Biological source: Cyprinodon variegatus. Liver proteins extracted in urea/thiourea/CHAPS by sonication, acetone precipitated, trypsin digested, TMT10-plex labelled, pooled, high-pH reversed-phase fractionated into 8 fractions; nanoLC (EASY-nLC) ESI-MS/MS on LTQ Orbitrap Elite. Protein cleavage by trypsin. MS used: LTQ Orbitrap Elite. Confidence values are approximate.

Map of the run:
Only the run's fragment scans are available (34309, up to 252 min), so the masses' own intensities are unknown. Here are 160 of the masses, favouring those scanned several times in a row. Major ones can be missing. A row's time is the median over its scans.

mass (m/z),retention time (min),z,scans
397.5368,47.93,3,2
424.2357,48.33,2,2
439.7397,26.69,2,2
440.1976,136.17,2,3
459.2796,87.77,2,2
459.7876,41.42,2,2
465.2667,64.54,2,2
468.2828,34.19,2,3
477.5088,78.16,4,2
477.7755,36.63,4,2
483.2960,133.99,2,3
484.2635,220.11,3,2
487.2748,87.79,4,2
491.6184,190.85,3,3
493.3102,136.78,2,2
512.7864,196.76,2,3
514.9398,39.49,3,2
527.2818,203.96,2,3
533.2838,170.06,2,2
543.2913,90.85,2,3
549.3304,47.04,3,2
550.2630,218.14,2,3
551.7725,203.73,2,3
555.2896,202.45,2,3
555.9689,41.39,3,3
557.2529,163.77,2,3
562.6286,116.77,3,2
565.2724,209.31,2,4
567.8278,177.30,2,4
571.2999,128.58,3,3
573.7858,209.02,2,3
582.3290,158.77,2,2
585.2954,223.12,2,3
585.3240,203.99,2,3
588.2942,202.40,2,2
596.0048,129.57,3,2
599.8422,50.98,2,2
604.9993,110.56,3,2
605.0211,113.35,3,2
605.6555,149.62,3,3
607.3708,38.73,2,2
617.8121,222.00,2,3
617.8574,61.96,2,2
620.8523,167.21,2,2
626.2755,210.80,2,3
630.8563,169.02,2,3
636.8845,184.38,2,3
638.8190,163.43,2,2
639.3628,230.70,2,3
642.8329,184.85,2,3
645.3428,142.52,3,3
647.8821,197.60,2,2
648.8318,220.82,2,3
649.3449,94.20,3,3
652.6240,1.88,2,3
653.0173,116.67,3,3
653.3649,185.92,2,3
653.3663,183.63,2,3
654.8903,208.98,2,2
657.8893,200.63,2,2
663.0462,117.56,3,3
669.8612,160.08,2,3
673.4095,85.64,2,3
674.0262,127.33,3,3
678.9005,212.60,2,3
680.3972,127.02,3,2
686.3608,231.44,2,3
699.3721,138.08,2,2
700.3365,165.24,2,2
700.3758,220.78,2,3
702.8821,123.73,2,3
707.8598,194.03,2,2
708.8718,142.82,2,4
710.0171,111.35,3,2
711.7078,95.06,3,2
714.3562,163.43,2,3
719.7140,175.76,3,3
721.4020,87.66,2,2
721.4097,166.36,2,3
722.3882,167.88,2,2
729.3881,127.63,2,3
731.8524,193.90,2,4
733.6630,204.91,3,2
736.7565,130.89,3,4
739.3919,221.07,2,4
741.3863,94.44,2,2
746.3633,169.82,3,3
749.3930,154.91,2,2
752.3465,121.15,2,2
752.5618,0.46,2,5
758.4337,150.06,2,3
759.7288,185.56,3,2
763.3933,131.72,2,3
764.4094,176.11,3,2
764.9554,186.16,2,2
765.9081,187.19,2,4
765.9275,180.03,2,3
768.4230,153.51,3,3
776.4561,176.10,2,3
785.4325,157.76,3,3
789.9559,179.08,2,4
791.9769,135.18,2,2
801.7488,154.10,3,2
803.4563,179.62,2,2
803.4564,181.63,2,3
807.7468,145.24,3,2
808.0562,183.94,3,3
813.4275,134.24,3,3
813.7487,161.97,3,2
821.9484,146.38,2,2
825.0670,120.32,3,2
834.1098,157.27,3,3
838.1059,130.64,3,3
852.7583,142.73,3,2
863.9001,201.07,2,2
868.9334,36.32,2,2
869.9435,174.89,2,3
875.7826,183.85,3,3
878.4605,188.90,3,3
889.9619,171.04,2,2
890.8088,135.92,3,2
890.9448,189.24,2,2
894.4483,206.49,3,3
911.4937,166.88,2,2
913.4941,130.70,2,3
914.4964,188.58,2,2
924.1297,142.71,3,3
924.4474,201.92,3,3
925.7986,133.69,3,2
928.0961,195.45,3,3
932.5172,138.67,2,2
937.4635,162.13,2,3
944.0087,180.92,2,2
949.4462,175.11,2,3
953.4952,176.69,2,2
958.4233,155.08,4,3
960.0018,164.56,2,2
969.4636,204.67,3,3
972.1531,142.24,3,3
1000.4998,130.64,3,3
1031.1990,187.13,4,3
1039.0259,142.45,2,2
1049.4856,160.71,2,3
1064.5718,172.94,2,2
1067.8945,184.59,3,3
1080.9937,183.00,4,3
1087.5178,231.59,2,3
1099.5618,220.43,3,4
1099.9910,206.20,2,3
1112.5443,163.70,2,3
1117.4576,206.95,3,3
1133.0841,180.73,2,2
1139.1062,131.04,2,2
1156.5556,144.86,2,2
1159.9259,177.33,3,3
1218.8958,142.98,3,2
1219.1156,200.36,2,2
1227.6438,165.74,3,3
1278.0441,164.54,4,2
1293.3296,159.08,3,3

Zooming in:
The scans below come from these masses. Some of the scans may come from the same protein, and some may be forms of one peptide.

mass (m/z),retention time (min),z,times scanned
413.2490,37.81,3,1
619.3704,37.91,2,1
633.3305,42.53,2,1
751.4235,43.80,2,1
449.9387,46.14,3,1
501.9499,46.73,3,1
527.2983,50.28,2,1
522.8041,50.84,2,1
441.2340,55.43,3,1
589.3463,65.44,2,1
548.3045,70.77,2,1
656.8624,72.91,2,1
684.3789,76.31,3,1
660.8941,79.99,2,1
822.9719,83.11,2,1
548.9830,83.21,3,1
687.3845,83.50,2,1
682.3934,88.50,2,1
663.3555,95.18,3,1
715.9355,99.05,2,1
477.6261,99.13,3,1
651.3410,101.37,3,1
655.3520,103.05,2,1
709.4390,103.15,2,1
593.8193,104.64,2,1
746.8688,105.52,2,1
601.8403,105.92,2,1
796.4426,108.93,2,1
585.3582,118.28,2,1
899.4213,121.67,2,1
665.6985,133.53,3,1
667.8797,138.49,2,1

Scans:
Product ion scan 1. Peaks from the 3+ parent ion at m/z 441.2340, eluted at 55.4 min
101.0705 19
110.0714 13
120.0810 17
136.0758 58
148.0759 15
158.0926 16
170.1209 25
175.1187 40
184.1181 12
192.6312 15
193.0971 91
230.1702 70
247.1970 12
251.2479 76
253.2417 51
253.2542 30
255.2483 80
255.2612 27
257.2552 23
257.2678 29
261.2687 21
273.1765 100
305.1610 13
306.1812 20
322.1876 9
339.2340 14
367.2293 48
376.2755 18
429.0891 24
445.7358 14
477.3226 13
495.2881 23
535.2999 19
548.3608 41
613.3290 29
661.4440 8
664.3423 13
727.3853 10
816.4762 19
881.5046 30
Best candidate: [TMT6plex]-HQYEGGVFR
Match confidence: very high
Protein: Uridine 5'-monophosphate synthase (A0A3Q2DVQ9)
Matched peaks: 101.0705 imm(Q); 110.0714 imm(H); 120.0810 imm(F); 136.0758 imm(Y); 158.0926 y(1)-NH3; 175.1187 y(1); 184.1181 b(1)^2+; 230.1702 intact tag; 305.1610 y(2)-NH3; 322.1876 y(2); 339.2340 a(1); 367.2293 b(1); 495.2881 b(2); 535.2999 y(5); 664.3423 y(6)

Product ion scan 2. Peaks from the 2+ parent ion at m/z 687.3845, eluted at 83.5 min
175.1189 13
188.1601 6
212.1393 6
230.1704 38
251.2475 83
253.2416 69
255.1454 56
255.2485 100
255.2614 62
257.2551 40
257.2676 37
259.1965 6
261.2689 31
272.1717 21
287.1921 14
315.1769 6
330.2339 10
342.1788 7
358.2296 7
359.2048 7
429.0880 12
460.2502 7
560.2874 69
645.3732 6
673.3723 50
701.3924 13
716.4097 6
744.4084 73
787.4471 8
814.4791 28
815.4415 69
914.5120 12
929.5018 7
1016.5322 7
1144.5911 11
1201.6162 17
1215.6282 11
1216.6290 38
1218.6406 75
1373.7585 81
Best candidate: [TMT6plex]-GASDLAAVTSPR
Match confidence: very high
Protein: Retinol dehydrogenase 1 (A0A3Q2G9C4)
Matched peaks: 175.1189 y(1); 230.1704 intact tag; 255.1454 y(2)-NH3; 259.1965 a(1); 272.1717 y(2); 287.1921 b(1); 330.2339 a(2); 342.1788 y(3)-NH3; 358.2296 b(2); 359.2048 y(3); 460.2502 y(4); 560.2874 b(4); 645.3732 a(5); 673.3723 b(5); 701.3924 y(7); 716.4097 a(6); 744.4084 b(6); 787.4471 a(7); 814.4791 y(8); 815.4415 b(7); 914.5120 b(8); 929.5018 y(9); 1016.5322 y(10); 1373.7585 parent

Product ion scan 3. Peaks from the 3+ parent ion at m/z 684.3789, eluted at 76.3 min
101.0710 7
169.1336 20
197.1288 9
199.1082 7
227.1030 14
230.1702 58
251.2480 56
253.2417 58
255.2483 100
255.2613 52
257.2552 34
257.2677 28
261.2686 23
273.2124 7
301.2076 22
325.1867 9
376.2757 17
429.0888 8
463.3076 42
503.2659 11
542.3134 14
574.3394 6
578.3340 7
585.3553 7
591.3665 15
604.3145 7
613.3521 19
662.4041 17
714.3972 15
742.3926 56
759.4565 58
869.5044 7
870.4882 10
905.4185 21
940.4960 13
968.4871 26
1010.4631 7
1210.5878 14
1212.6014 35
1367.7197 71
Best candidate: [TMT6plex]-APGSAEPEPVQPAQSK[TMT6plex]
Match confidence: very high
Protein: Eukaryotic translation initiation factor 3 subunit G (EIF3G, A0A3Q2E4Z9)
Matched peaks: 101.0710 imm(Q); 230.1702 intact tag; 273.2124 a(1); 301.2076 b(1); 325.1867 int. PVQ; 376.2757 y(1); 463.3076 y(2); 542.3134 b(4); 574.3394 y(3)-NH3; 585.3553 a(5); 591.3665 y(3); 613.3521 b(5); 662.4041 y(4); 714.3972 a(6); 742.3926 b(6); 759.4565 y(5); 869.5044 y(6)-H2O; 870.4882 y(6)-NH3; 940.4960 a(8); 968.4871 b(8)
Probable co-eluting peptide: [TMT6plex]-GSETWDSK[TMT6plex], 2+, precursor 684.37. Ions: 503.2659 b(3); 578.3340 y(3); 604.3145 b(4); 905.4185 b(6)

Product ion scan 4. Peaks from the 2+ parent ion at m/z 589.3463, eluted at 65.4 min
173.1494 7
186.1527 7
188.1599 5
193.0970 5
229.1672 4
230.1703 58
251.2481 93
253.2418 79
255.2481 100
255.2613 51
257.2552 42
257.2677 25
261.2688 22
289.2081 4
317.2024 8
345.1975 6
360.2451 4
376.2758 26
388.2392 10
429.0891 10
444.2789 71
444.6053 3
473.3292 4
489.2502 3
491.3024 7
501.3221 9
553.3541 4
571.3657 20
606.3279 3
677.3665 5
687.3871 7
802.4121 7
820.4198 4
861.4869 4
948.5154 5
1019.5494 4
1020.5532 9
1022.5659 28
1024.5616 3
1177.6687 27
Best candidate: [TMT6plex]-SALADDK[TMT6plex]
Match confidence: high
Protein: Myosin, heavy chain 11a, smooth muscle (A0A3Q2CT38)
Matched peaks: 230.1703 intact tag; 289.2081 a(1); 317.2024 b(1); 360.2451 a(2); 376.2758 y(1); 388.2392 b(2); 473.3292 a(3); 491.3024 y(2); 501.3221 b(3); 606.3279 y(3); 677.3665 y(4); 687.3871 b(5); 802.4121 b(6); 861.4869 y(6)

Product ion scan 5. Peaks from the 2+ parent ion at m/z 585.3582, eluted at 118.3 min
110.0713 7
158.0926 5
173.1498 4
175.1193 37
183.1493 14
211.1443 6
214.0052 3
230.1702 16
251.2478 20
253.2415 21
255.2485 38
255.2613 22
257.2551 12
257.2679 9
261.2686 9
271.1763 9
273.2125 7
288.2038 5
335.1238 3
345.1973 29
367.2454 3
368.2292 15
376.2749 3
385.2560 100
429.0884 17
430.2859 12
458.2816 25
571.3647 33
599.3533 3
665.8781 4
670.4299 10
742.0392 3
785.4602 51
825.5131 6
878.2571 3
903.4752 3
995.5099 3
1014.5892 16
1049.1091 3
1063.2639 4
Best candidate: [TMT6plex]-DILVDPIR
Match confidence: very high
Protein: ATP-dependent RNA helicase DDX42 (A0A3Q2CUK1)
Matched peaks: 158.0926 y(1)-NH3; 175.1193 y(1); 183.1493 int. PI-CO; 211.1443 int. PI; 230.1702 intact tag; 271.1763 y(2)-NH3; 288.2038 y(2); 345.1973 b(1); 367.2454 y(3)-H2O; 368.2292 y(3)-NH3; 385.2560 y(3); 430.2859 a(2); 458.2816 b(2); 571.3647 b(3); 599.3533 y(5); 670.4299 b(4); 785.4602 b(5); 825.5131 y(7)

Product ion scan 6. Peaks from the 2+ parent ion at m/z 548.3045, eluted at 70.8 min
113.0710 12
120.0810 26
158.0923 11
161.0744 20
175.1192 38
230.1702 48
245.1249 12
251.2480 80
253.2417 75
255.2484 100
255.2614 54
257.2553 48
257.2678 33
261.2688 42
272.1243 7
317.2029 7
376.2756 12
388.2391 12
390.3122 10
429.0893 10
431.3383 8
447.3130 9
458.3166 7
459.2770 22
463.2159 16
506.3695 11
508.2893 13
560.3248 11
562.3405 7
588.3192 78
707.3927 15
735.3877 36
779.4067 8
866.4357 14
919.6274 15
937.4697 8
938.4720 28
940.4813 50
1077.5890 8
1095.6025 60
Best candidate: [TMT6plex]-SAAEFVSR
Match confidence: very high
Protein: Retinol dehydrogenase 1 (A0A3Q2G9C4)
Matched peaks: 120.0810 imm(F); 158.0923 y(1)-NH3; 175.1192 y(1); 230.1702 intact tag; 245.1249 y(2)-NH3; 272.1243 int. AAE; 317.2029 b(1); 388.2391 b(2); 459.2770 b(3); 463.2159 int. EFVS; 508.2893 y(4); 560.3248 a(4); 588.3192 b(4); 707.3927 a(5); 735.3877 b(5); 779.4067 y(7); 1095.6025 parent

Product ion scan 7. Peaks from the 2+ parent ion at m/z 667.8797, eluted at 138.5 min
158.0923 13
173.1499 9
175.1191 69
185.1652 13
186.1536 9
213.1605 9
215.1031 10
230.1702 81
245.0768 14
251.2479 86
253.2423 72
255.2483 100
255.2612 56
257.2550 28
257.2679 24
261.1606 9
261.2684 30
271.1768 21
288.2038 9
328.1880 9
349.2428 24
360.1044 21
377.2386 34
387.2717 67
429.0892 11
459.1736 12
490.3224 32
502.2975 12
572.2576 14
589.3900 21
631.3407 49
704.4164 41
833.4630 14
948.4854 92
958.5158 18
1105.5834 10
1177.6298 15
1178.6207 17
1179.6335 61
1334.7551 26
Best candidate: [TMT6plex]-FLVDEDVLR
Match confidence: very high
Protein: Hydroxysteroid dehydrogenase-like protein 2 (A0A3Q2CZ52)
Matched peaks: 158.0923 y(1)-NH3; 175.1191 y(1); 185.1652 int. LV-CO; 213.1605 int. LV; 215.1031 int. VD; 230.1702 intact tag; 245.0768 int. DE; 271.1768 y(2)-NH3; 288.2038 y(2); 328.1880 int. LVD; 349.2428 a(1); 360.1044 int. DED; 377.2386 b(1); 387.2717 y(3); 459.1736 int. VDED; 490.3224 b(2); 502.2975 y(4); 589.3900 b(3); 631.3407 y(5); 704.4164 b(4); 833.4630 b(5); 948.4854 b(6); 958.5158 y(8); 1334.7551 parent

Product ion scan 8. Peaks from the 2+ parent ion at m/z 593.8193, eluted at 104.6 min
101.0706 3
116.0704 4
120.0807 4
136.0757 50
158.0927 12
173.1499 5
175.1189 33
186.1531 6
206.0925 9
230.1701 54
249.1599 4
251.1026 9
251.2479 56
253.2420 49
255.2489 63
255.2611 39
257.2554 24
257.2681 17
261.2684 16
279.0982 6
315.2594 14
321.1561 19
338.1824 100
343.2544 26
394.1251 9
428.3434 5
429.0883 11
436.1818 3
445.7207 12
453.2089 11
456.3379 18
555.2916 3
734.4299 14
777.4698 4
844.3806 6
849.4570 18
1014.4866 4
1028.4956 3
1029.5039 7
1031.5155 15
Best candidate: [TMT6plex]-LLYDDYR
Match confidence: very high
Protein: Alpha-mannosidase (A0A3Q2E2J6)
Matched peaks: 136.0757 imm(Y); 158.0927 y(1)-NH3; 175.1189 y(1); 230.1701 intact tag; 251.1026 int. YD-CO; 279.0982 int. YD; 315.2594 a(1); 321.1561 y(2)-NH3; 338.1824 y(2); 343.2544 b(1); 394.1251 int. YDD; 428.3434 a(2); 436.1818 y(3)-NH3; 453.2089 y(3); 456.3379 b(2); 734.4299 b(4); 844.3806 y(6); 849.4570 b(5)

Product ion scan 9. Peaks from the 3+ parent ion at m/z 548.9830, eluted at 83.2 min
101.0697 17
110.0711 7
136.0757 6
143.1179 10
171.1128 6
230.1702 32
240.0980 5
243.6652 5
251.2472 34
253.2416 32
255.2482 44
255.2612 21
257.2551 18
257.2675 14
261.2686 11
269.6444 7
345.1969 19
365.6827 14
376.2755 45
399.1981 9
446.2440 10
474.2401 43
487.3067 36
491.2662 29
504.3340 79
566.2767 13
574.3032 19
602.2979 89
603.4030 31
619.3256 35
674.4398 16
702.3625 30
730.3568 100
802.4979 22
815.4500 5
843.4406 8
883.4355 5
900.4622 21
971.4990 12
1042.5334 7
Best candidate: [TMT6plex]-DEQQIGAAVQK[TMT6plex]
Match confidence: very high
Protein: Hydroxysteroid dehydrogenase-like protein 2 (A0A3Q2CZ52)
Matched peaks: 101.0697 imm(Q); 143.1179 int. IG-CO; 171.1128 int. IG; 230.1702 intact tag; 345.1969 b(1); 376.2755 y(1); 446.2440 a(2); 474.2401 b(2); 487.3067 y(2)-NH3; 504.3340 y(2); 574.3032 a(3); 602.2979 b(3); 603.4030 y(3); 674.4398 y(4); 702.3625 a(4); 730.3568 b(4); 802.4979 y(6); 815.4500 a(5); 843.4406 b(5); 883.4355 b(6)-NH3; 900.4622 b(6); 971.4990 b(7); 1042.5334 b(8)

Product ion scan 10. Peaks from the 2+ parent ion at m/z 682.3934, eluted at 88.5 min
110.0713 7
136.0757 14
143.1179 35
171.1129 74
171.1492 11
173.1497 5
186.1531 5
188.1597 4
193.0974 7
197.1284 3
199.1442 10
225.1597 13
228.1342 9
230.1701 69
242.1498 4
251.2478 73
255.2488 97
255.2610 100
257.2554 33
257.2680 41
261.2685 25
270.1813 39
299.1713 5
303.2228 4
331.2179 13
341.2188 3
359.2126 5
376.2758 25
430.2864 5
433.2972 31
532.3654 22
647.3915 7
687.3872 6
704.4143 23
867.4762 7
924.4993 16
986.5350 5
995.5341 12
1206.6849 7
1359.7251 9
Best candidate: unassigned

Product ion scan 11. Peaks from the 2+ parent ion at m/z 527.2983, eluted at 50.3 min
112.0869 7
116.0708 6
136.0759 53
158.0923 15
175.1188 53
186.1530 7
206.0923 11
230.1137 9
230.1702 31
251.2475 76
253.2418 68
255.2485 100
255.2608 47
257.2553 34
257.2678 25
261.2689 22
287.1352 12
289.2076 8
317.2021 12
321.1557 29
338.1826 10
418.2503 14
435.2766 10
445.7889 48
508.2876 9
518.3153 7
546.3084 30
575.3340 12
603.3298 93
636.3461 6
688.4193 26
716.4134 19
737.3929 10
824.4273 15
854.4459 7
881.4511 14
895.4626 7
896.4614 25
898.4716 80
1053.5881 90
Best candidate: [TMT6plex]-STQGIYR
Match confidence: very high
Protein: Hydroxysteroid dehydrogenase-like protein 2 (A0A3Q2CZ52)
Matched peaks: 112.0869 imm(R-NH3); 136.0759 imm(Y); 158.0923 y(1)-NH3; 175.1188 y(1); 230.1702 intact tag; 287.1352 int. TQG; 289.2076 a(1); 317.2021 b(1); 321.1557 y(2)-NH3; 338.1826 y(2); 418.2503 b(2); 508.2876 y(4); 518.3153 a(3); 546.3084 b(3); 575.3340 a(4); 603.3298 b(4); 636.3461 y(5); 688.4193 a(5); 716.4134 b(5); 737.3929 y(6); 1053.5881 parent

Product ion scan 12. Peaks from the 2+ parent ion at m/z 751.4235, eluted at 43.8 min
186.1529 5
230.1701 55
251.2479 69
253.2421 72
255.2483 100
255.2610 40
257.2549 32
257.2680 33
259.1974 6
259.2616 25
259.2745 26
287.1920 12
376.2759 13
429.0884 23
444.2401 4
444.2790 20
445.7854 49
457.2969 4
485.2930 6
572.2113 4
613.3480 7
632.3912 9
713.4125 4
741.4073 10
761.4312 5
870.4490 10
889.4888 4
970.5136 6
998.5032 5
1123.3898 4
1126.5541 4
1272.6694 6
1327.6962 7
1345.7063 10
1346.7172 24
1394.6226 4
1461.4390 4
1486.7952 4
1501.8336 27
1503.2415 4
Best candidate: [TMT6plex]-GPTQQEQQK[TMT6plex]
Match confidence: high
Protein: Splicing factor proline/glutamine-rich (A0A3Q2DCP4)
Matched peaks: 230.1701 intact tag; 259.1974 a(1); 287.1920 b(1); 376.2759 y(1); 457.2969 a(3); 485.2930 b(3); 613.3480 b(4); 632.3912 y(3); 713.4125 a(5); 741.4073 b(5); 761.4312 y(4); 870.4490 b(6); 889.4888 y(5); 970.5136 a(7); 998.5032 b(7); 1126.5541 b(8); 1501.8336 parent

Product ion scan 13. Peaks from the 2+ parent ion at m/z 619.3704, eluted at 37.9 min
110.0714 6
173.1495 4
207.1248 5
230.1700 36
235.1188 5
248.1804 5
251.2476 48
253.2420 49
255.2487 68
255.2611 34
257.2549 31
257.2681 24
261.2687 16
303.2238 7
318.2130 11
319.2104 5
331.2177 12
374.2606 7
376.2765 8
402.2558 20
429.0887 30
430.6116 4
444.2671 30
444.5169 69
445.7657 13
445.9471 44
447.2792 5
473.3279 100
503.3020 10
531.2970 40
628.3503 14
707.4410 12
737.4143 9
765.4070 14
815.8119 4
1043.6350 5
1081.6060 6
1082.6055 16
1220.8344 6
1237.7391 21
Best candidate: [TMT6plex]-TAEPHPK[TMT6plex]
Match confidence: very high
Protein: Hydroxysteroid dehydrogenase-like protein 2 (A0A3Q2CZ52)
Matched peaks: 110.0714 imm(H); 230.1700 intact tag; 303.2238 a(1); 331.2177 b(1); 374.2606 a(2); 376.2765 y(1); 402.2558 b(2); 473.3279 y(2); 503.3020 a(3); 531.2970 b(3); 628.3503 b(4); 707.4410 y(4); 737.4143 a(5); 765.4070 b(5)

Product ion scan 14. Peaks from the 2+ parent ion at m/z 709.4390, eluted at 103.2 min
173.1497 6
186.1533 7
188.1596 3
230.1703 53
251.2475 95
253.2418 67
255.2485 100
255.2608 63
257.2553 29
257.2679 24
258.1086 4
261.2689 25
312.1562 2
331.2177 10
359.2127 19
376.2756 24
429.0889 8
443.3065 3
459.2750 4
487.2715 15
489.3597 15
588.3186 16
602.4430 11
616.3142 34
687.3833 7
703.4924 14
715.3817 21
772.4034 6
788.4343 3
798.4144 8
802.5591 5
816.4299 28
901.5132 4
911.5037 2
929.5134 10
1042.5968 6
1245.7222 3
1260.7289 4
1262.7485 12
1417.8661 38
Best candidate: [TMT6plex]-EQEVTLLK[TMT6plex]
Match confidence: very high
Protein: Myosin, heavy chain 11a, smooth muscle (A0A3Q2CT38)
Matched peaks: 230.1703 intact tag; 331.2177 a(1); 359.2127 b(1); 376.2756 y(1); 459.2750 a(2); 487.2715 b(2); 489.3597 y(2); 588.3186 a(3); 602.4430 y(3); 616.3142 b(3); 687.3833 a(4); 703.4924 y(4); 715.3817 b(4); 788.4343 a(5); 798.4144 b(5)-H2O; 802.5591 y(5); 816.4299 b(5); 901.5132 a(6); 911.5037 b(6)-H2O; 929.5134 b(6); 1042.5968 b(7); 1417.8661 parent

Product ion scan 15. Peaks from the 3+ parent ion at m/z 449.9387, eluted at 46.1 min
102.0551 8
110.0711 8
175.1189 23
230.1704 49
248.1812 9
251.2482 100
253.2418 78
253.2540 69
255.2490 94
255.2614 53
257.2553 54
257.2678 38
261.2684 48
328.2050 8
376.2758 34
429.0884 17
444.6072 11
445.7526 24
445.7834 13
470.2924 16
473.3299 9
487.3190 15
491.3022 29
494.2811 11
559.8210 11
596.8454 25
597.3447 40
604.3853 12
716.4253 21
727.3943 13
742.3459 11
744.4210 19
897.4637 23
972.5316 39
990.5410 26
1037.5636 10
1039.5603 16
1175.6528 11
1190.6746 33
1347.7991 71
Best candidate: [TMT6plex]-TRQELDK[TMT6plex]
Match confidence: moderate
Protein: Myosin, heavy chain 11a, smooth muscle (A0A3Q2CT38), if the peptide is right
Matched peaks: 102.0551 imm(E); 230.1704 intact tag; 376.2758 y(1); 470.2924 b(2)-NH3; 487.3190 b(2); 491.3022 y(2); 604.3853 y(3); 716.4253 a(4); 727.3943 b(4)-NH3; 744.4210 b(4); 972.5316 b(6); 1347.7991 parent

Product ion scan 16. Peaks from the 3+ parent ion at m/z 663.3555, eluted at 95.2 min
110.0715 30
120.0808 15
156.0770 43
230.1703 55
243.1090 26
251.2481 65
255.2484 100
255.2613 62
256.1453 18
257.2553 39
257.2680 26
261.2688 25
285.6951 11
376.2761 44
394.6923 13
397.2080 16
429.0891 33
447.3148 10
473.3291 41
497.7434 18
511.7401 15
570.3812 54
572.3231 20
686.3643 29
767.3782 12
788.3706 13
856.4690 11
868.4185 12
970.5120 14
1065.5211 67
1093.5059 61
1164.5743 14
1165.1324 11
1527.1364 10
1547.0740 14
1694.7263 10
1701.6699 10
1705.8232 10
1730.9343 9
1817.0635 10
Best candidate: [TMT6plex]-DRGDDSFAVPEPPK[TMT6plex]
Match confidence: high
Protein: ATP-dependent RNA helicase DDX42 (A0A3Q2CUK1)
Matched peaks: 120.0808 imm(F); 230.1703 intact tag; 285.6951 y(3)^2+; 376.2761 y(1); 394.6923 b(5)^2+; 397.2080 int. AVPE; 473.3291 y(2); 511.7401 b(7)^2+; 570.3812 y(3); 788.3706 b(5); 1065.5211 a(8); 1093.5059 b(8)

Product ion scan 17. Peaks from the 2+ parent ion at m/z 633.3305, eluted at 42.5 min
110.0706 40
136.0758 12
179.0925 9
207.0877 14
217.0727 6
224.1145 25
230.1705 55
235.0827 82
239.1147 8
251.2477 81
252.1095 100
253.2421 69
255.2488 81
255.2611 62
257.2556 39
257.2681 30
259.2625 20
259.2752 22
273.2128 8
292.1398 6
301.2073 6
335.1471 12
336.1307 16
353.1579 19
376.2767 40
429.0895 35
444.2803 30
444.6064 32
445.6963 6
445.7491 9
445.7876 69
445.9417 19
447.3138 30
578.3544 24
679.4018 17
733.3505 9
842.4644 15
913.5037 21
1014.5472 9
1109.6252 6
Best candidate: NHTAYTMAK[TMT6plex]
Match confidence: very high
Protein: Hydroxysteroid dehydrogenase-like protein 2 (A0A3Q2CZ52)
Matched peaks: 110.0706 imm(H); 136.0758 imm(Y); 224.1145 a(2); 230.1705 intact tag; 235.0827 b(2)-NH3; 252.1095 b(2); 335.1471 b(3)-H2O; 336.1307 b(3)-NH3; 353.1579 b(3); 376.2767 y(1); 445.6963 b(8)^2+; 447.3138 y(2); 578.3544 y(3); 679.4018 y(4); 842.4644 y(5); 913.5037 y(6); 1014.5472 y(7)

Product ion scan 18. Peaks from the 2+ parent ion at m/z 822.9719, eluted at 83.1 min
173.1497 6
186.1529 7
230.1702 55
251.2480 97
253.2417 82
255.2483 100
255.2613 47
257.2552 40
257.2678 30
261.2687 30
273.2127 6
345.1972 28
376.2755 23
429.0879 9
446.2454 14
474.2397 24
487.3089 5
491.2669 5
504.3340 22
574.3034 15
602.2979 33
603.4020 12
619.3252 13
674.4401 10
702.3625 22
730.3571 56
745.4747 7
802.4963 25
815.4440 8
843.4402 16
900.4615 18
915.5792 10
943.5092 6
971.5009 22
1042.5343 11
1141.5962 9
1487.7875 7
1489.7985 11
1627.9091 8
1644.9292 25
The same neutral mass as scan 9, at another charge and at about the same time. Shared peaks include scan 9's b(6), b(7), b(8), y(1), y(2), y(3), y(4) and y(6).
Best candidate: [TMT6plex]-DEQQIGAAVQK[TMT6plex]
Match confidence: very high
Protein: Hydroxysteroid dehydrogenase-like protein 2 (A0A3Q2CZ52)
Matched peaks: 230.1702 intact tag; 345.1972 b(1); 376.2755 y(1); 446.2454 a(2); 474.2397 b(2); 487.3089 y(2)-NH3; 504.3340 y(2); 574.3034 a(3); 602.2979 b(3); 603.4020 y(3); 674.4401 y(4); 702.3625 a(4); 730.3571 b(4); 745.4747 y(5); 802.4963 y(6); 815.4440 a(5); 843.4402 b(5); 900.4615 b(6); 915.5792 y(7); 943.5092 a(7); 971.5009 b(7); 1042.5343 b(8); 1141.5962 b(9); 1644.9292 parent

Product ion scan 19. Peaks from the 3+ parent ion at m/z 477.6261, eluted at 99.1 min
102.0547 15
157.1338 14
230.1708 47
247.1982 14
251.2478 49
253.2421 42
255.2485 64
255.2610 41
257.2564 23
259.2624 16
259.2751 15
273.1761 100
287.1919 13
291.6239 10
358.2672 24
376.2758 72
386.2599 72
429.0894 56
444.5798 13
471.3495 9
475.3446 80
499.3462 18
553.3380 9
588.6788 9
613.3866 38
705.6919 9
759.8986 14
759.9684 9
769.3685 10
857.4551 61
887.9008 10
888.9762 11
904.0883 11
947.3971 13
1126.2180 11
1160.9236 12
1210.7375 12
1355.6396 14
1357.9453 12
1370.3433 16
Best candidate: [TMT6plex]-GVLNEDVVK[TMT6plex]
Match confidence: very high
Protein: Hydroxysteroid dehydrogenase-like protein 2 (A0A3Q2CZ52)
Matched peaks: 102.0547 imm(E); 230.1708 intact tag; 287.1919 b(1); 358.2672 a(2); 376.2758 y(1); 386.2599 b(2); 471.3495 a(3); 475.3446 y(2); 499.3462 b(3); 613.3866 b(4); 857.4551 b(6)

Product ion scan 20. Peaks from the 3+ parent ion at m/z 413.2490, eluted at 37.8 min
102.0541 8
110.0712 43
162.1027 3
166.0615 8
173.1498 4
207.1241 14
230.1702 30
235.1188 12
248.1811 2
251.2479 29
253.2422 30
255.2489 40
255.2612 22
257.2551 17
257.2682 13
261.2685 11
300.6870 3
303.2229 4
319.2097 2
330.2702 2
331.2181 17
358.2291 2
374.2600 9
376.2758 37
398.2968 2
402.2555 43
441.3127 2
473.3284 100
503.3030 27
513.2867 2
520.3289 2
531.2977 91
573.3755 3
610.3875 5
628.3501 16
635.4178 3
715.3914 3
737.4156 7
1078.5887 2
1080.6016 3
Same neutral mass as scan 13, in a different charge state and at about the same time. Recurring here: that scan's b(1), b(2), b(3), b(4), y(1) and y(2).
Best candidate: [TMT6plex]-TAEPHPK[TMT6plex]
Match confidence: very high
Protein: Hydroxysteroid dehydrogenase-like protein 2 (A0A3Q2CZ52)
Matched peaks: 102.0541 imm(E); 110.0712 imm(H); 207.1241 int. PH-CO; 230.1702 intact tag; 235.1188 int. PH; 303.2229 a(1); 331.2181 b(1); 374.2600 a(2); 376.2758 y(1); 402.2555 b(2); 473.3284 y(2); 503.3030 a(3); 513.2867 b(3)-H2O; 531.2977 b(3); 610.3875 y(3); 628.3501 b(4)

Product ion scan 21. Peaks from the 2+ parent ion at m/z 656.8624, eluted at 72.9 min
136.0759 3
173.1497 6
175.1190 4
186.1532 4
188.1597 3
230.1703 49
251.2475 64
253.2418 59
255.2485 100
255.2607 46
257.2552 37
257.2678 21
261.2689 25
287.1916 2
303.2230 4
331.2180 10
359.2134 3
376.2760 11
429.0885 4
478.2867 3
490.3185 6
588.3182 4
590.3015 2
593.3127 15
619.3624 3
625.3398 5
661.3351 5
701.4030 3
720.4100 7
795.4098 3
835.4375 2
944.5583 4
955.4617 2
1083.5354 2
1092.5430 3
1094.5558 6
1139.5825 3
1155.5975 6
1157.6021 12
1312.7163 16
Best candidate: [TMT6plex]-TFDTENK[TMT6plex]
Match confidence: high
Protein: Tetraspanin (A0A3Q2DUZ6)
Matched peaks: 230.1703 intact tag; 303.2230 a(1); 331.2180 b(1); 376.2760 y(1); 478.2867 b(2); 490.3185 y(2); 593.3127 b(3); 619.3624 y(3); 720.4100 y(4); 835.4375 y(5); 1312.7163 parent

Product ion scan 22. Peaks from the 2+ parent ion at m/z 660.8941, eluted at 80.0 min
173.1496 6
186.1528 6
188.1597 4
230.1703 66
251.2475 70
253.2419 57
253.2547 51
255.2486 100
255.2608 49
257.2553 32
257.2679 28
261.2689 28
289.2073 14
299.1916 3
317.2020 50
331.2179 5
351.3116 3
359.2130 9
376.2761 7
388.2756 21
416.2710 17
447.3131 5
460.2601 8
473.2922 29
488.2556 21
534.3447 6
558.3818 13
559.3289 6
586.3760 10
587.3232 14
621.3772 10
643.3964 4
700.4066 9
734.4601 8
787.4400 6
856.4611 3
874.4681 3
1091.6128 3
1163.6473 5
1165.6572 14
Best candidate: [TMT6plex]-EEVLSSAK[TMT6plex]
Match confidence: very high
Protein: Myosin, heavy chain 11a, smooth muscle (A0A3Q2CT38)
Matched peaks: 230.1703 intact tag; 331.2179 a(1); 359.2130 b(1); 376.2761 y(1); 447.3131 y(2); 460.2601 a(2); 488.2556 b(2); 534.3447 y(3); 559.3289 a(3); 587.3232 b(3); 621.3772 y(4); 700.4066 b(4); 734.4601 y(5); 787.4400 b(5); 856.4611 b(6)-H2O; 874.4681 b(6)

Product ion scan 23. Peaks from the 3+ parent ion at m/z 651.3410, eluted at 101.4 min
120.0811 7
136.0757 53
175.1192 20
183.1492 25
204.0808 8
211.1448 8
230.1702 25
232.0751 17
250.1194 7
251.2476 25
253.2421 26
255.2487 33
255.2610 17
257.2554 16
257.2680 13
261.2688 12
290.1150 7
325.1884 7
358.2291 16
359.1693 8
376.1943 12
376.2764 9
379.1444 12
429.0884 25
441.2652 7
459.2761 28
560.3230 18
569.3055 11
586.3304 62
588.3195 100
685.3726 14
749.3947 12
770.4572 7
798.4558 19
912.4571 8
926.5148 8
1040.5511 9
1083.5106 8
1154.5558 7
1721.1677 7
Best candidate: [TMT6plex]-QTEPIAGNYYPINSR
Match confidence: very high
Protein: Alpha-mannosidase (A0A3Q2E2J6)
Matched peaks: 136.0757 imm(Y); 175.1192 y(1); 183.1492 int. PI-CO; 211.1448 int. PI; 230.1702 intact tag; 325.1884 int. PIN; 358.2291 b(1); 359.1693 y(3)-NH3; 376.1943 y(3); 441.2652 b(2)-H2O; 459.2761 b(2); 560.3230 a(3); 569.3055 y(5)-NH3; 586.3304 y(5); 588.3195 b(3); 685.3726 b(4); 749.3947 y(6); 770.4572 a(5); 798.4558 b(5); 912.4571 y(7); 926.5148 b(7); 1040.5511 b(8); 1154.5558 y(10)

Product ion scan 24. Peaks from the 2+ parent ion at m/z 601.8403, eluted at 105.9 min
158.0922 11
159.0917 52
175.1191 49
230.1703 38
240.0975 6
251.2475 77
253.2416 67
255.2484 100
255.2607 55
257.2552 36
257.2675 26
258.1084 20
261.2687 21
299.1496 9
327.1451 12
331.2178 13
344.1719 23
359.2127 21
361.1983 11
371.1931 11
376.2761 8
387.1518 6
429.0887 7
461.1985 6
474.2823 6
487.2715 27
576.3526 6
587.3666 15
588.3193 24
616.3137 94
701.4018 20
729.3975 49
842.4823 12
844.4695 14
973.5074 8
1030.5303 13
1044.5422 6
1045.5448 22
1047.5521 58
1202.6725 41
Best candidate: [TMT6plex]-EQELLWR
Match confidence: very high
Protein: Alpha-mannosidase (A0A3Q2E2J6)
Matched peaks: 158.0922 y(1)-NH3; 159.0917 imm(W); 175.1191 y(1); 230.1703 intact tag; 331.2178 a(1); 344.1719 y(2)-NH3; 359.2127 b(1); 361.1983 y(2); 371.1931 int. QEL; 474.2823 y(3); 487.2715 b(2); 587.3666 y(4); 588.3193 a(3); 616.3137 b(3); 701.4018 a(4); 729.3975 b(4); 842.4823 b(5); 844.4695 y(6); 1202.6725 parent

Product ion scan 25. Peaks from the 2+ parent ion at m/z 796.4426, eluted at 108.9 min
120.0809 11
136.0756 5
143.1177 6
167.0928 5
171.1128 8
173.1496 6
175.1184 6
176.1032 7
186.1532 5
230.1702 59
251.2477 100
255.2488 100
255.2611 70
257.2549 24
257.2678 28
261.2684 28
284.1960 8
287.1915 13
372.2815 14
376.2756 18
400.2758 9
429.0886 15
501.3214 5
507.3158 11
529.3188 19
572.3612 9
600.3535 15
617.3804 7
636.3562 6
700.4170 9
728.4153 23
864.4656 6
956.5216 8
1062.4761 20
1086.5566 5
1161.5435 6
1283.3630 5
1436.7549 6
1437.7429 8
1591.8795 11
Best candidate: [TMT6plex]-GLEAQVEEMK[TMT6plex]
Match confidence: very high
Protein: Myosin, heavy chain 11a, smooth muscle (A0A3Q2CT38)
Matched peaks: 230.1702 intact tag; 287.1915 b(1); 372.2815 a(2); 376.2756 y(1); 400.2758 b(2); 501.3214 a(3); 507.3158 y(2); 529.3188 b(3); 572.3612 a(4); 600.3535 b(4); 636.3562 y(3); 700.4170 a(5); 728.4153 b(5); 864.4656 y(5); 956.5216 b(7); 1591.8795 parent

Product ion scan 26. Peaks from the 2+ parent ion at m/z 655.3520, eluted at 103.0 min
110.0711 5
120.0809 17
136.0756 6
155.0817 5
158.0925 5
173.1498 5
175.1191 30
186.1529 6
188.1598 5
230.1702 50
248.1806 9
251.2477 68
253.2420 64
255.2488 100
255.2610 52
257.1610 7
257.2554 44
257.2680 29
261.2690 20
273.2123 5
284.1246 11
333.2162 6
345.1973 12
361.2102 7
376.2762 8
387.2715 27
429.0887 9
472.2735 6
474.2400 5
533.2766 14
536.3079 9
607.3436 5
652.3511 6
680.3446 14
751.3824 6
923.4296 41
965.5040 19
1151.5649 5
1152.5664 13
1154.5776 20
Best candidate: [TMT6plex]-DTSFAGDLVR
Match confidence: very high
Protein: ATP-dependent RNA helicase DDX42 (A0A3Q2CUK1)
Matched peaks: 120.0809 imm(F); 158.0925 y(1)-NH3; 175.1191 y(1); 230.1702 intact tag; 257.1610 y(2)-NH3; 345.1973 b(1); 387.2715 y(3); 533.2766 b(3); 652.3511 a(4); 680.3446 b(4); 751.3824 b(5); 923.4296 b(7); 965.5040 y(9)

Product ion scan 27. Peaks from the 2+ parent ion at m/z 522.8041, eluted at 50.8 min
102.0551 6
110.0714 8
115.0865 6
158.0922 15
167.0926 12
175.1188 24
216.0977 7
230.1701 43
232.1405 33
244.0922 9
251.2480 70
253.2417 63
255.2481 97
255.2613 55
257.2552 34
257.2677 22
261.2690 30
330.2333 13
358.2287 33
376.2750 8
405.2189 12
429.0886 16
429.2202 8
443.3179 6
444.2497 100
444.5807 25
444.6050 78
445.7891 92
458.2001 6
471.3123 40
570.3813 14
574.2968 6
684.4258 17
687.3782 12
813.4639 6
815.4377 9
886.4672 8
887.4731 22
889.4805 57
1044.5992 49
Best candidate: [TMT6plex]-QLVNEGR
Match confidence: very high
Protein: Alpha-mannosidase (A0A3Q2E2J6)
Matched peaks: 102.0551 imm(E); 158.0922 y(1)-NH3; 175.1188 y(1); 230.1701 intact tag; 232.1405 y(2); 330.2333 a(1); 358.2287 b(1); 443.3179 a(2); 458.2001 y(4)-NH3; 471.3123 b(2); 570.3813 b(3); 574.2968 y(5); 684.4258 b(4); 687.3782 y(6); 813.4639 b(5); 1044.5992 parent

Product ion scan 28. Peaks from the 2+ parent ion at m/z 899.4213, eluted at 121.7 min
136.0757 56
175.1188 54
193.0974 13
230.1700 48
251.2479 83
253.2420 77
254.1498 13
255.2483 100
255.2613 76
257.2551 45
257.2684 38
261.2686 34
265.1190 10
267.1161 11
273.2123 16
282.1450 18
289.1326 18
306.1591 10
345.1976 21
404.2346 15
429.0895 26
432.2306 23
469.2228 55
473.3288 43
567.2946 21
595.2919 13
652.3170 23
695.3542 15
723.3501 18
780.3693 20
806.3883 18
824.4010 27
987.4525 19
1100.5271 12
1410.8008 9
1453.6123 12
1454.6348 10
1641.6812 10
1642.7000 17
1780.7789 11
Best candidate: [TMT6plex]-DSYGATYLNDYMR
Match confidence: very high
Protein: Retinol dehydrogenase 1 (A0A3Q2G9C4)
Matched peaks: 136.0757 imm(Y); 175.1188 y(1); 230.1700 intact tag; 289.1326 y(2)-NH3; 306.1591 y(2); 345.1976 b(1); 404.2346 a(2); 432.2306 b(2); 469.2228 y(3); 567.2946 a(3); 595.2919 b(3); 652.3170 b(4); 695.3542 a(5); 723.3501 b(5); 806.3883 b(6)-H2O; 824.4010 b(6); 987.4525 b(7)

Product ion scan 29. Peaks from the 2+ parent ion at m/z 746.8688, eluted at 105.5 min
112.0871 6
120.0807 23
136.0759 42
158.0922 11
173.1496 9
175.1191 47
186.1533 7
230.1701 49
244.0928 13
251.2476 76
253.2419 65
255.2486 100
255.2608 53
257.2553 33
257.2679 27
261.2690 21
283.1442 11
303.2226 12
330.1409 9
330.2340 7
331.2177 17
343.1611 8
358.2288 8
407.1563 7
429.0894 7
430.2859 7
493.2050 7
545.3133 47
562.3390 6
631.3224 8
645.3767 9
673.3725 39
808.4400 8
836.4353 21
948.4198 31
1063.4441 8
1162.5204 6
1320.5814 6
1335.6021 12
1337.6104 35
Best candidate: [TMT6plex]-TVDQYFYGDR
Match confidence: very high
Protein: Alpha-mannosidase (A0A3Q2E2J6)
Matched peaks: 112.0871 imm(R-NH3); 120.0807 imm(F); 136.0759 imm(Y); 158.0922 y(1)-NH3; 175.1191 y(1); 230.1701 intact tag; 303.2226 a(1); 330.1409 y(3)-NH3; 331.2177 b(1); 343.1611 int. VDQ; 407.1563 int. DQY; 430.2859 b(2); 493.2050 y(4)-NH3; 545.3133 b(3); 645.3767 a(4); 673.3725 b(4); 808.4400 a(5); 836.4353 b(5); 948.4198 y(7); 1063.4441 y(8); 1162.5204 y(9)

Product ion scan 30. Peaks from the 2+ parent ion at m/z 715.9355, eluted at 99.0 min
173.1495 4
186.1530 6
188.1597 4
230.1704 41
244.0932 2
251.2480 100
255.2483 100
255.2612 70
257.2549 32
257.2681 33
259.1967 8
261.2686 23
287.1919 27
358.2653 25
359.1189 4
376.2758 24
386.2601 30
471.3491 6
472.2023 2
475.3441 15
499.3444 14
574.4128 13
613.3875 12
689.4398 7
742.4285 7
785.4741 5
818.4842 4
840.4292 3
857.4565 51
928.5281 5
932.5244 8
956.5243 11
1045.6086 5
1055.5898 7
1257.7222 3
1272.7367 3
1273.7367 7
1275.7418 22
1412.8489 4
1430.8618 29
Same neutral mass as scan 19, at another charge and at about the same time. Shared peaks include that scan's b(1), b(2), b(3), b(4), b(6), y(1) and y(2).
Best candidate: [TMT6plex]-GVLNEDVVK[TMT6plex]
Match confidence: very high
Protein: Hydroxysteroid dehydrogenase-like protein 2 (A0A3Q2CZ52)
Matched peaks: 230.1704 intact tag; 259.1967 a(1); 287.1919 b(1); 358.2653 a(2); 359.1189 int. NED; 376.2758 y(1); 386.2601 b(2); 471.3491 a(3); 472.2023 int. LNED; 475.3441 y(2); 499.3444 b(3); 574.4128 y(3); 613.3875 b(4); 689.4398 y(4); 742.4285 b(5); 818.4842 y(5); 840.4292 b(6)-NH3; 857.4565 b(6); 928.5281 a(7); 932.5244 y(6); 956.5243 b(7); 1045.6086 y(7); 1055.5898 b(8); 1430.8618 parent

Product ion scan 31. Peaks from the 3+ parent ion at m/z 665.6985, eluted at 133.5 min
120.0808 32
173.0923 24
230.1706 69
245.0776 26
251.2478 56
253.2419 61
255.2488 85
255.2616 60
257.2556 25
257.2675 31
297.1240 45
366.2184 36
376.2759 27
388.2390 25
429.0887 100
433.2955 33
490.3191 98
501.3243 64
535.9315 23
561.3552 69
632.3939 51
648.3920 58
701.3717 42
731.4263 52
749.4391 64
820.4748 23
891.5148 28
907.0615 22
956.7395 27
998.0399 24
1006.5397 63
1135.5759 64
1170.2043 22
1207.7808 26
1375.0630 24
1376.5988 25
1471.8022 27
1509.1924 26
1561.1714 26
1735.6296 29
Best candidate: [TMT6plex]-GTIFTAADEVEAAGGK[TMT6plex]
Match confidence: very high
Protein: Hydroxysteroid dehydrogenase-like protein 2 (A0A3Q2CZ52)
Matched peaks: 120.0808 imm(F); 173.0923 int. TA; 230.1706 intact tag; 245.0776 int. DE; 376.2759 y(1); 388.2390 b(2); 433.2955 y(2); 490.3191 y(3); 501.3243 b(3); 561.3552 y(4); 632.3939 y(5); 648.3920 b(4); 731.4263 b(5)-H2O; 749.4391 b(5); 820.4748 b(6); 891.5148 b(7); 998.0399 parent^2+; 1006.5397 b(8); 1135.5759 b(9)

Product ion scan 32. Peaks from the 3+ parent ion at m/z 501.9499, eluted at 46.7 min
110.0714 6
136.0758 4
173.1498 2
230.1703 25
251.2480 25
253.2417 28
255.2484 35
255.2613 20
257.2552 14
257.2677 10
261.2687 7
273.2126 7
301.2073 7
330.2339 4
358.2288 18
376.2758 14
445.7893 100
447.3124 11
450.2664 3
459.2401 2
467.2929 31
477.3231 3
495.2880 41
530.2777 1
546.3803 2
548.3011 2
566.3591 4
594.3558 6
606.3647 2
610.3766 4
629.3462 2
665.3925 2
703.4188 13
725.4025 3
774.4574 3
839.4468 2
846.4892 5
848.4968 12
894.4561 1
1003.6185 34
Best candidate: [TMT6plex]-QHVANDYAK[TMT6plex]
Match confidence: very high
Protein: Alpha-mannosidase (A0A3Q2E2J6)
Matched peaks: 110.0714 imm(H); 136.0758 imm(Y); 230.1703 intact tag; 330.2339 a(1); 358.2288 b(1); 376.2758 y(1); 447.3124 y(2); 467.2929 a(2); 495.2880 b(2); 566.3591 a(3); 594.3558 b(3); 610.3766 y(3); 665.3925 b(4); 725.4025 y(4); 839.4468 y(5); 894.4561 b(6)

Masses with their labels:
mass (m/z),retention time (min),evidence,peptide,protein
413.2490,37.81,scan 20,[TMT6plex]-TAEPHPK[TMT6plex],Hydroxysteroid dehydrogenase-like protein 2 (A0A3Q2CZ52)
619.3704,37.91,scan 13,[TMT6plex]-TAEPHPK[TMT6plex],Hydroxysteroid dehydrogenase-like protein 2 (A0A3Q2CZ52)
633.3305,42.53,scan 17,NHTAYTMAK[TMT6plex],Hydroxysteroid dehydrogenase-like protein 2 (A0A3Q2CZ52)
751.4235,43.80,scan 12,[TMT6plex]-GPTQQEQQK[TMT6plex],Splicing factor proline/glutamine-rich (A0A3Q2DCP4)
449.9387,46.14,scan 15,[TMT6plex]-TRQELDK[TMT6plex] (uncertain),"Myosin, heavy chain 11a, smooth muscle (A0A3Q2CT38), if the peptide is right"
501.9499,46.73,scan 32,[TMT6plex]-QHVANDYAK[TMT6plex],Alpha-mannosidase (A0A3Q2E2J6)
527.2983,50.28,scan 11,[TMT6plex]-STQGIYR,Hydroxysteroid dehydrogenase-like protein 2 (A0A3Q2CZ52)
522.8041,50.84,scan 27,[TMT6plex]-QLVNEGR,Alpha-mannosidase (A0A3Q2E2J6)
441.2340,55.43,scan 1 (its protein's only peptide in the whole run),[TMT6plex]-HQYEGGVFR,Uridine 5'-monophosphate synthase (A0A3Q2DVQ9) (rests on one peptide)
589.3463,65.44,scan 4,[TMT6plex]-SALADDK[TMT6plex],"Myosin, heavy chain 11a, smooth muscle (A0A3Q2CT38)"
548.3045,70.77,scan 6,[TMT6plex]-SAAEFVSR,Retinol dehydrogenase 1 (A0A3Q2G9C4)
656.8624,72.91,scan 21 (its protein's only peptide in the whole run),[TMT6plex]-TFDTENK[TMT6plex],Tetraspanin (A0A3Q2DUZ6) (rests on one peptide)
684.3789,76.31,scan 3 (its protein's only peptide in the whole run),[TMT6plex]-APGSAEPEPVQPAQSK[TMT6plex],EIF3G (rests on one peptide)
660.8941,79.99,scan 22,[TMT6plex]-EEVLSSAK[TMT6plex],"Myosin, heavy chain 11a, smooth muscle (A0A3Q2CT38)"
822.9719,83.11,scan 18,[TMT6plex]-DEQQIGAAVQK[TMT6plex],Hydroxysteroid dehydrogenase-like protein 2 (A0A3Q2CZ52)
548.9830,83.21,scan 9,[TMT6plex]-DEQQIGAAVQK[TMT6plex],Hydroxysteroid dehydrogenase-like protein 2 (A0A3Q2CZ52)
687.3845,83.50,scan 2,[TMT6plex]-GASDLAAVTSPR,Retinol dehydrogenase 1 (A0A3Q2G9C4)
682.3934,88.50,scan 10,unknown,-
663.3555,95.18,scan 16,[TMT6plex]-DRGDDSFAVPEPPK[TMT6plex],ATP-dependent RNA helicase DDX42 (A0A3Q2CUK1)
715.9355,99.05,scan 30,[TMT6plex]-GVLNEDVVK[TMT6plex],Hydroxysteroid dehydrogenase-like protein 2 (A0A3Q2CZ52)
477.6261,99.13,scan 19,[TMT6plex]-GVLNEDVVK[TMT6plex],Hydroxysteroid dehydrogenase-like protein 2 (A0A3Q2CZ52)
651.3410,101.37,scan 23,[TMT6plex]-QTEPIAGNYYPINSR,Alpha-mannosidase (A0A3Q2E2J6)
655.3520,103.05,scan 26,[TMT6plex]-DTSFAGDLVR,ATP-dependent RNA helicase DDX42 (A0A3Q2CUK1)
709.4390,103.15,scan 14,[TMT6plex]-EQEVTLLK[TMT6plex],"Myosin, heavy chain 11a, smooth muscle (A0A3Q2CT38)"
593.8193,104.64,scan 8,[TMT6plex]-LLYDDYR,Alpha-mannosidase (A0A3Q2E2J6)
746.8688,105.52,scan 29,[TMT6plex]-TVDQYFYGDR,Alpha-mannosidase (A0A3Q2E2J6)
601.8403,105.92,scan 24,[TMT6plex]-EQELLWR,Alpha-mannosidase (A0A3Q2E2J6)
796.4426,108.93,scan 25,[TMT6plex]-GLEAQVEEMK[TMT6plex],"Myosin, heavy chain 11a, smooth muscle (A0A3Q2CT38)"
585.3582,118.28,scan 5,[TMT6plex]-DILVDPIR,ATP-dependent RNA helicase DDX42 (A0A3Q2CUK1)
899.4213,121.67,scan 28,[TMT6plex]-DSYGATYLNDYMR,Retinol dehydrogenase 1 (A0A3Q2G9C4)
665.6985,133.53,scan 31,[TMT6plex]-GTIFTAADEVEAAGGK[TMT6plex],Hydroxysteroid dehydrogenase-like protein 2 (A0A3Q2CZ52)
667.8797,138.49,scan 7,[TMT6plex]-FLVDEDVLR,Hydroxysteroid dehydrogenase-like protein 2 (A0A3Q2CZ52)

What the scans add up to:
- Scans 2, 6 and 28: 3 peptides of Retinol dehydrogenase 1 (A0A3Q2G9C4). These scans cover residues 74-85, 101-108 and 245-257 of its 329 residues.
- Scans 4, 14, 22 and 25: 4 peptides of Myosin, heavy chain 11a, smooth muscle (A0A3Q2CT38). These scans cover residues 1170-1177, 1533-1542, 1666-1673 and 1722-1728 of its 1961 residues. Scan 15 may belong here too.
- Scans 5, 16 and 26: 3 peptides of ATP-dependent RNA helicase DDX42 (A0A3Q2CUK1). These scans cover residues 449-456, 604-613 and 880-893 of its 901 residues.
- Scans 7, 9, 11, 13, 17, 18, 19, 20, 30 and 31: 7 peptides of Hydroxysteroid dehydrogenase-like protein 2 (A0A3Q2CZ52). These scans cover residues 43-49, 52-67, 77-87, 164-172, 242-250 and 317-332 of its 417 residues.
- Scans 8, 23, 24, 27, 29 and 32: 6 peptides of Alpha-mannosidase (A0A3Q2E2J6). These scans cover residues 19-28, 80-86, 173-179, 394-402, 706-720 and 756-762 of its 944 residues.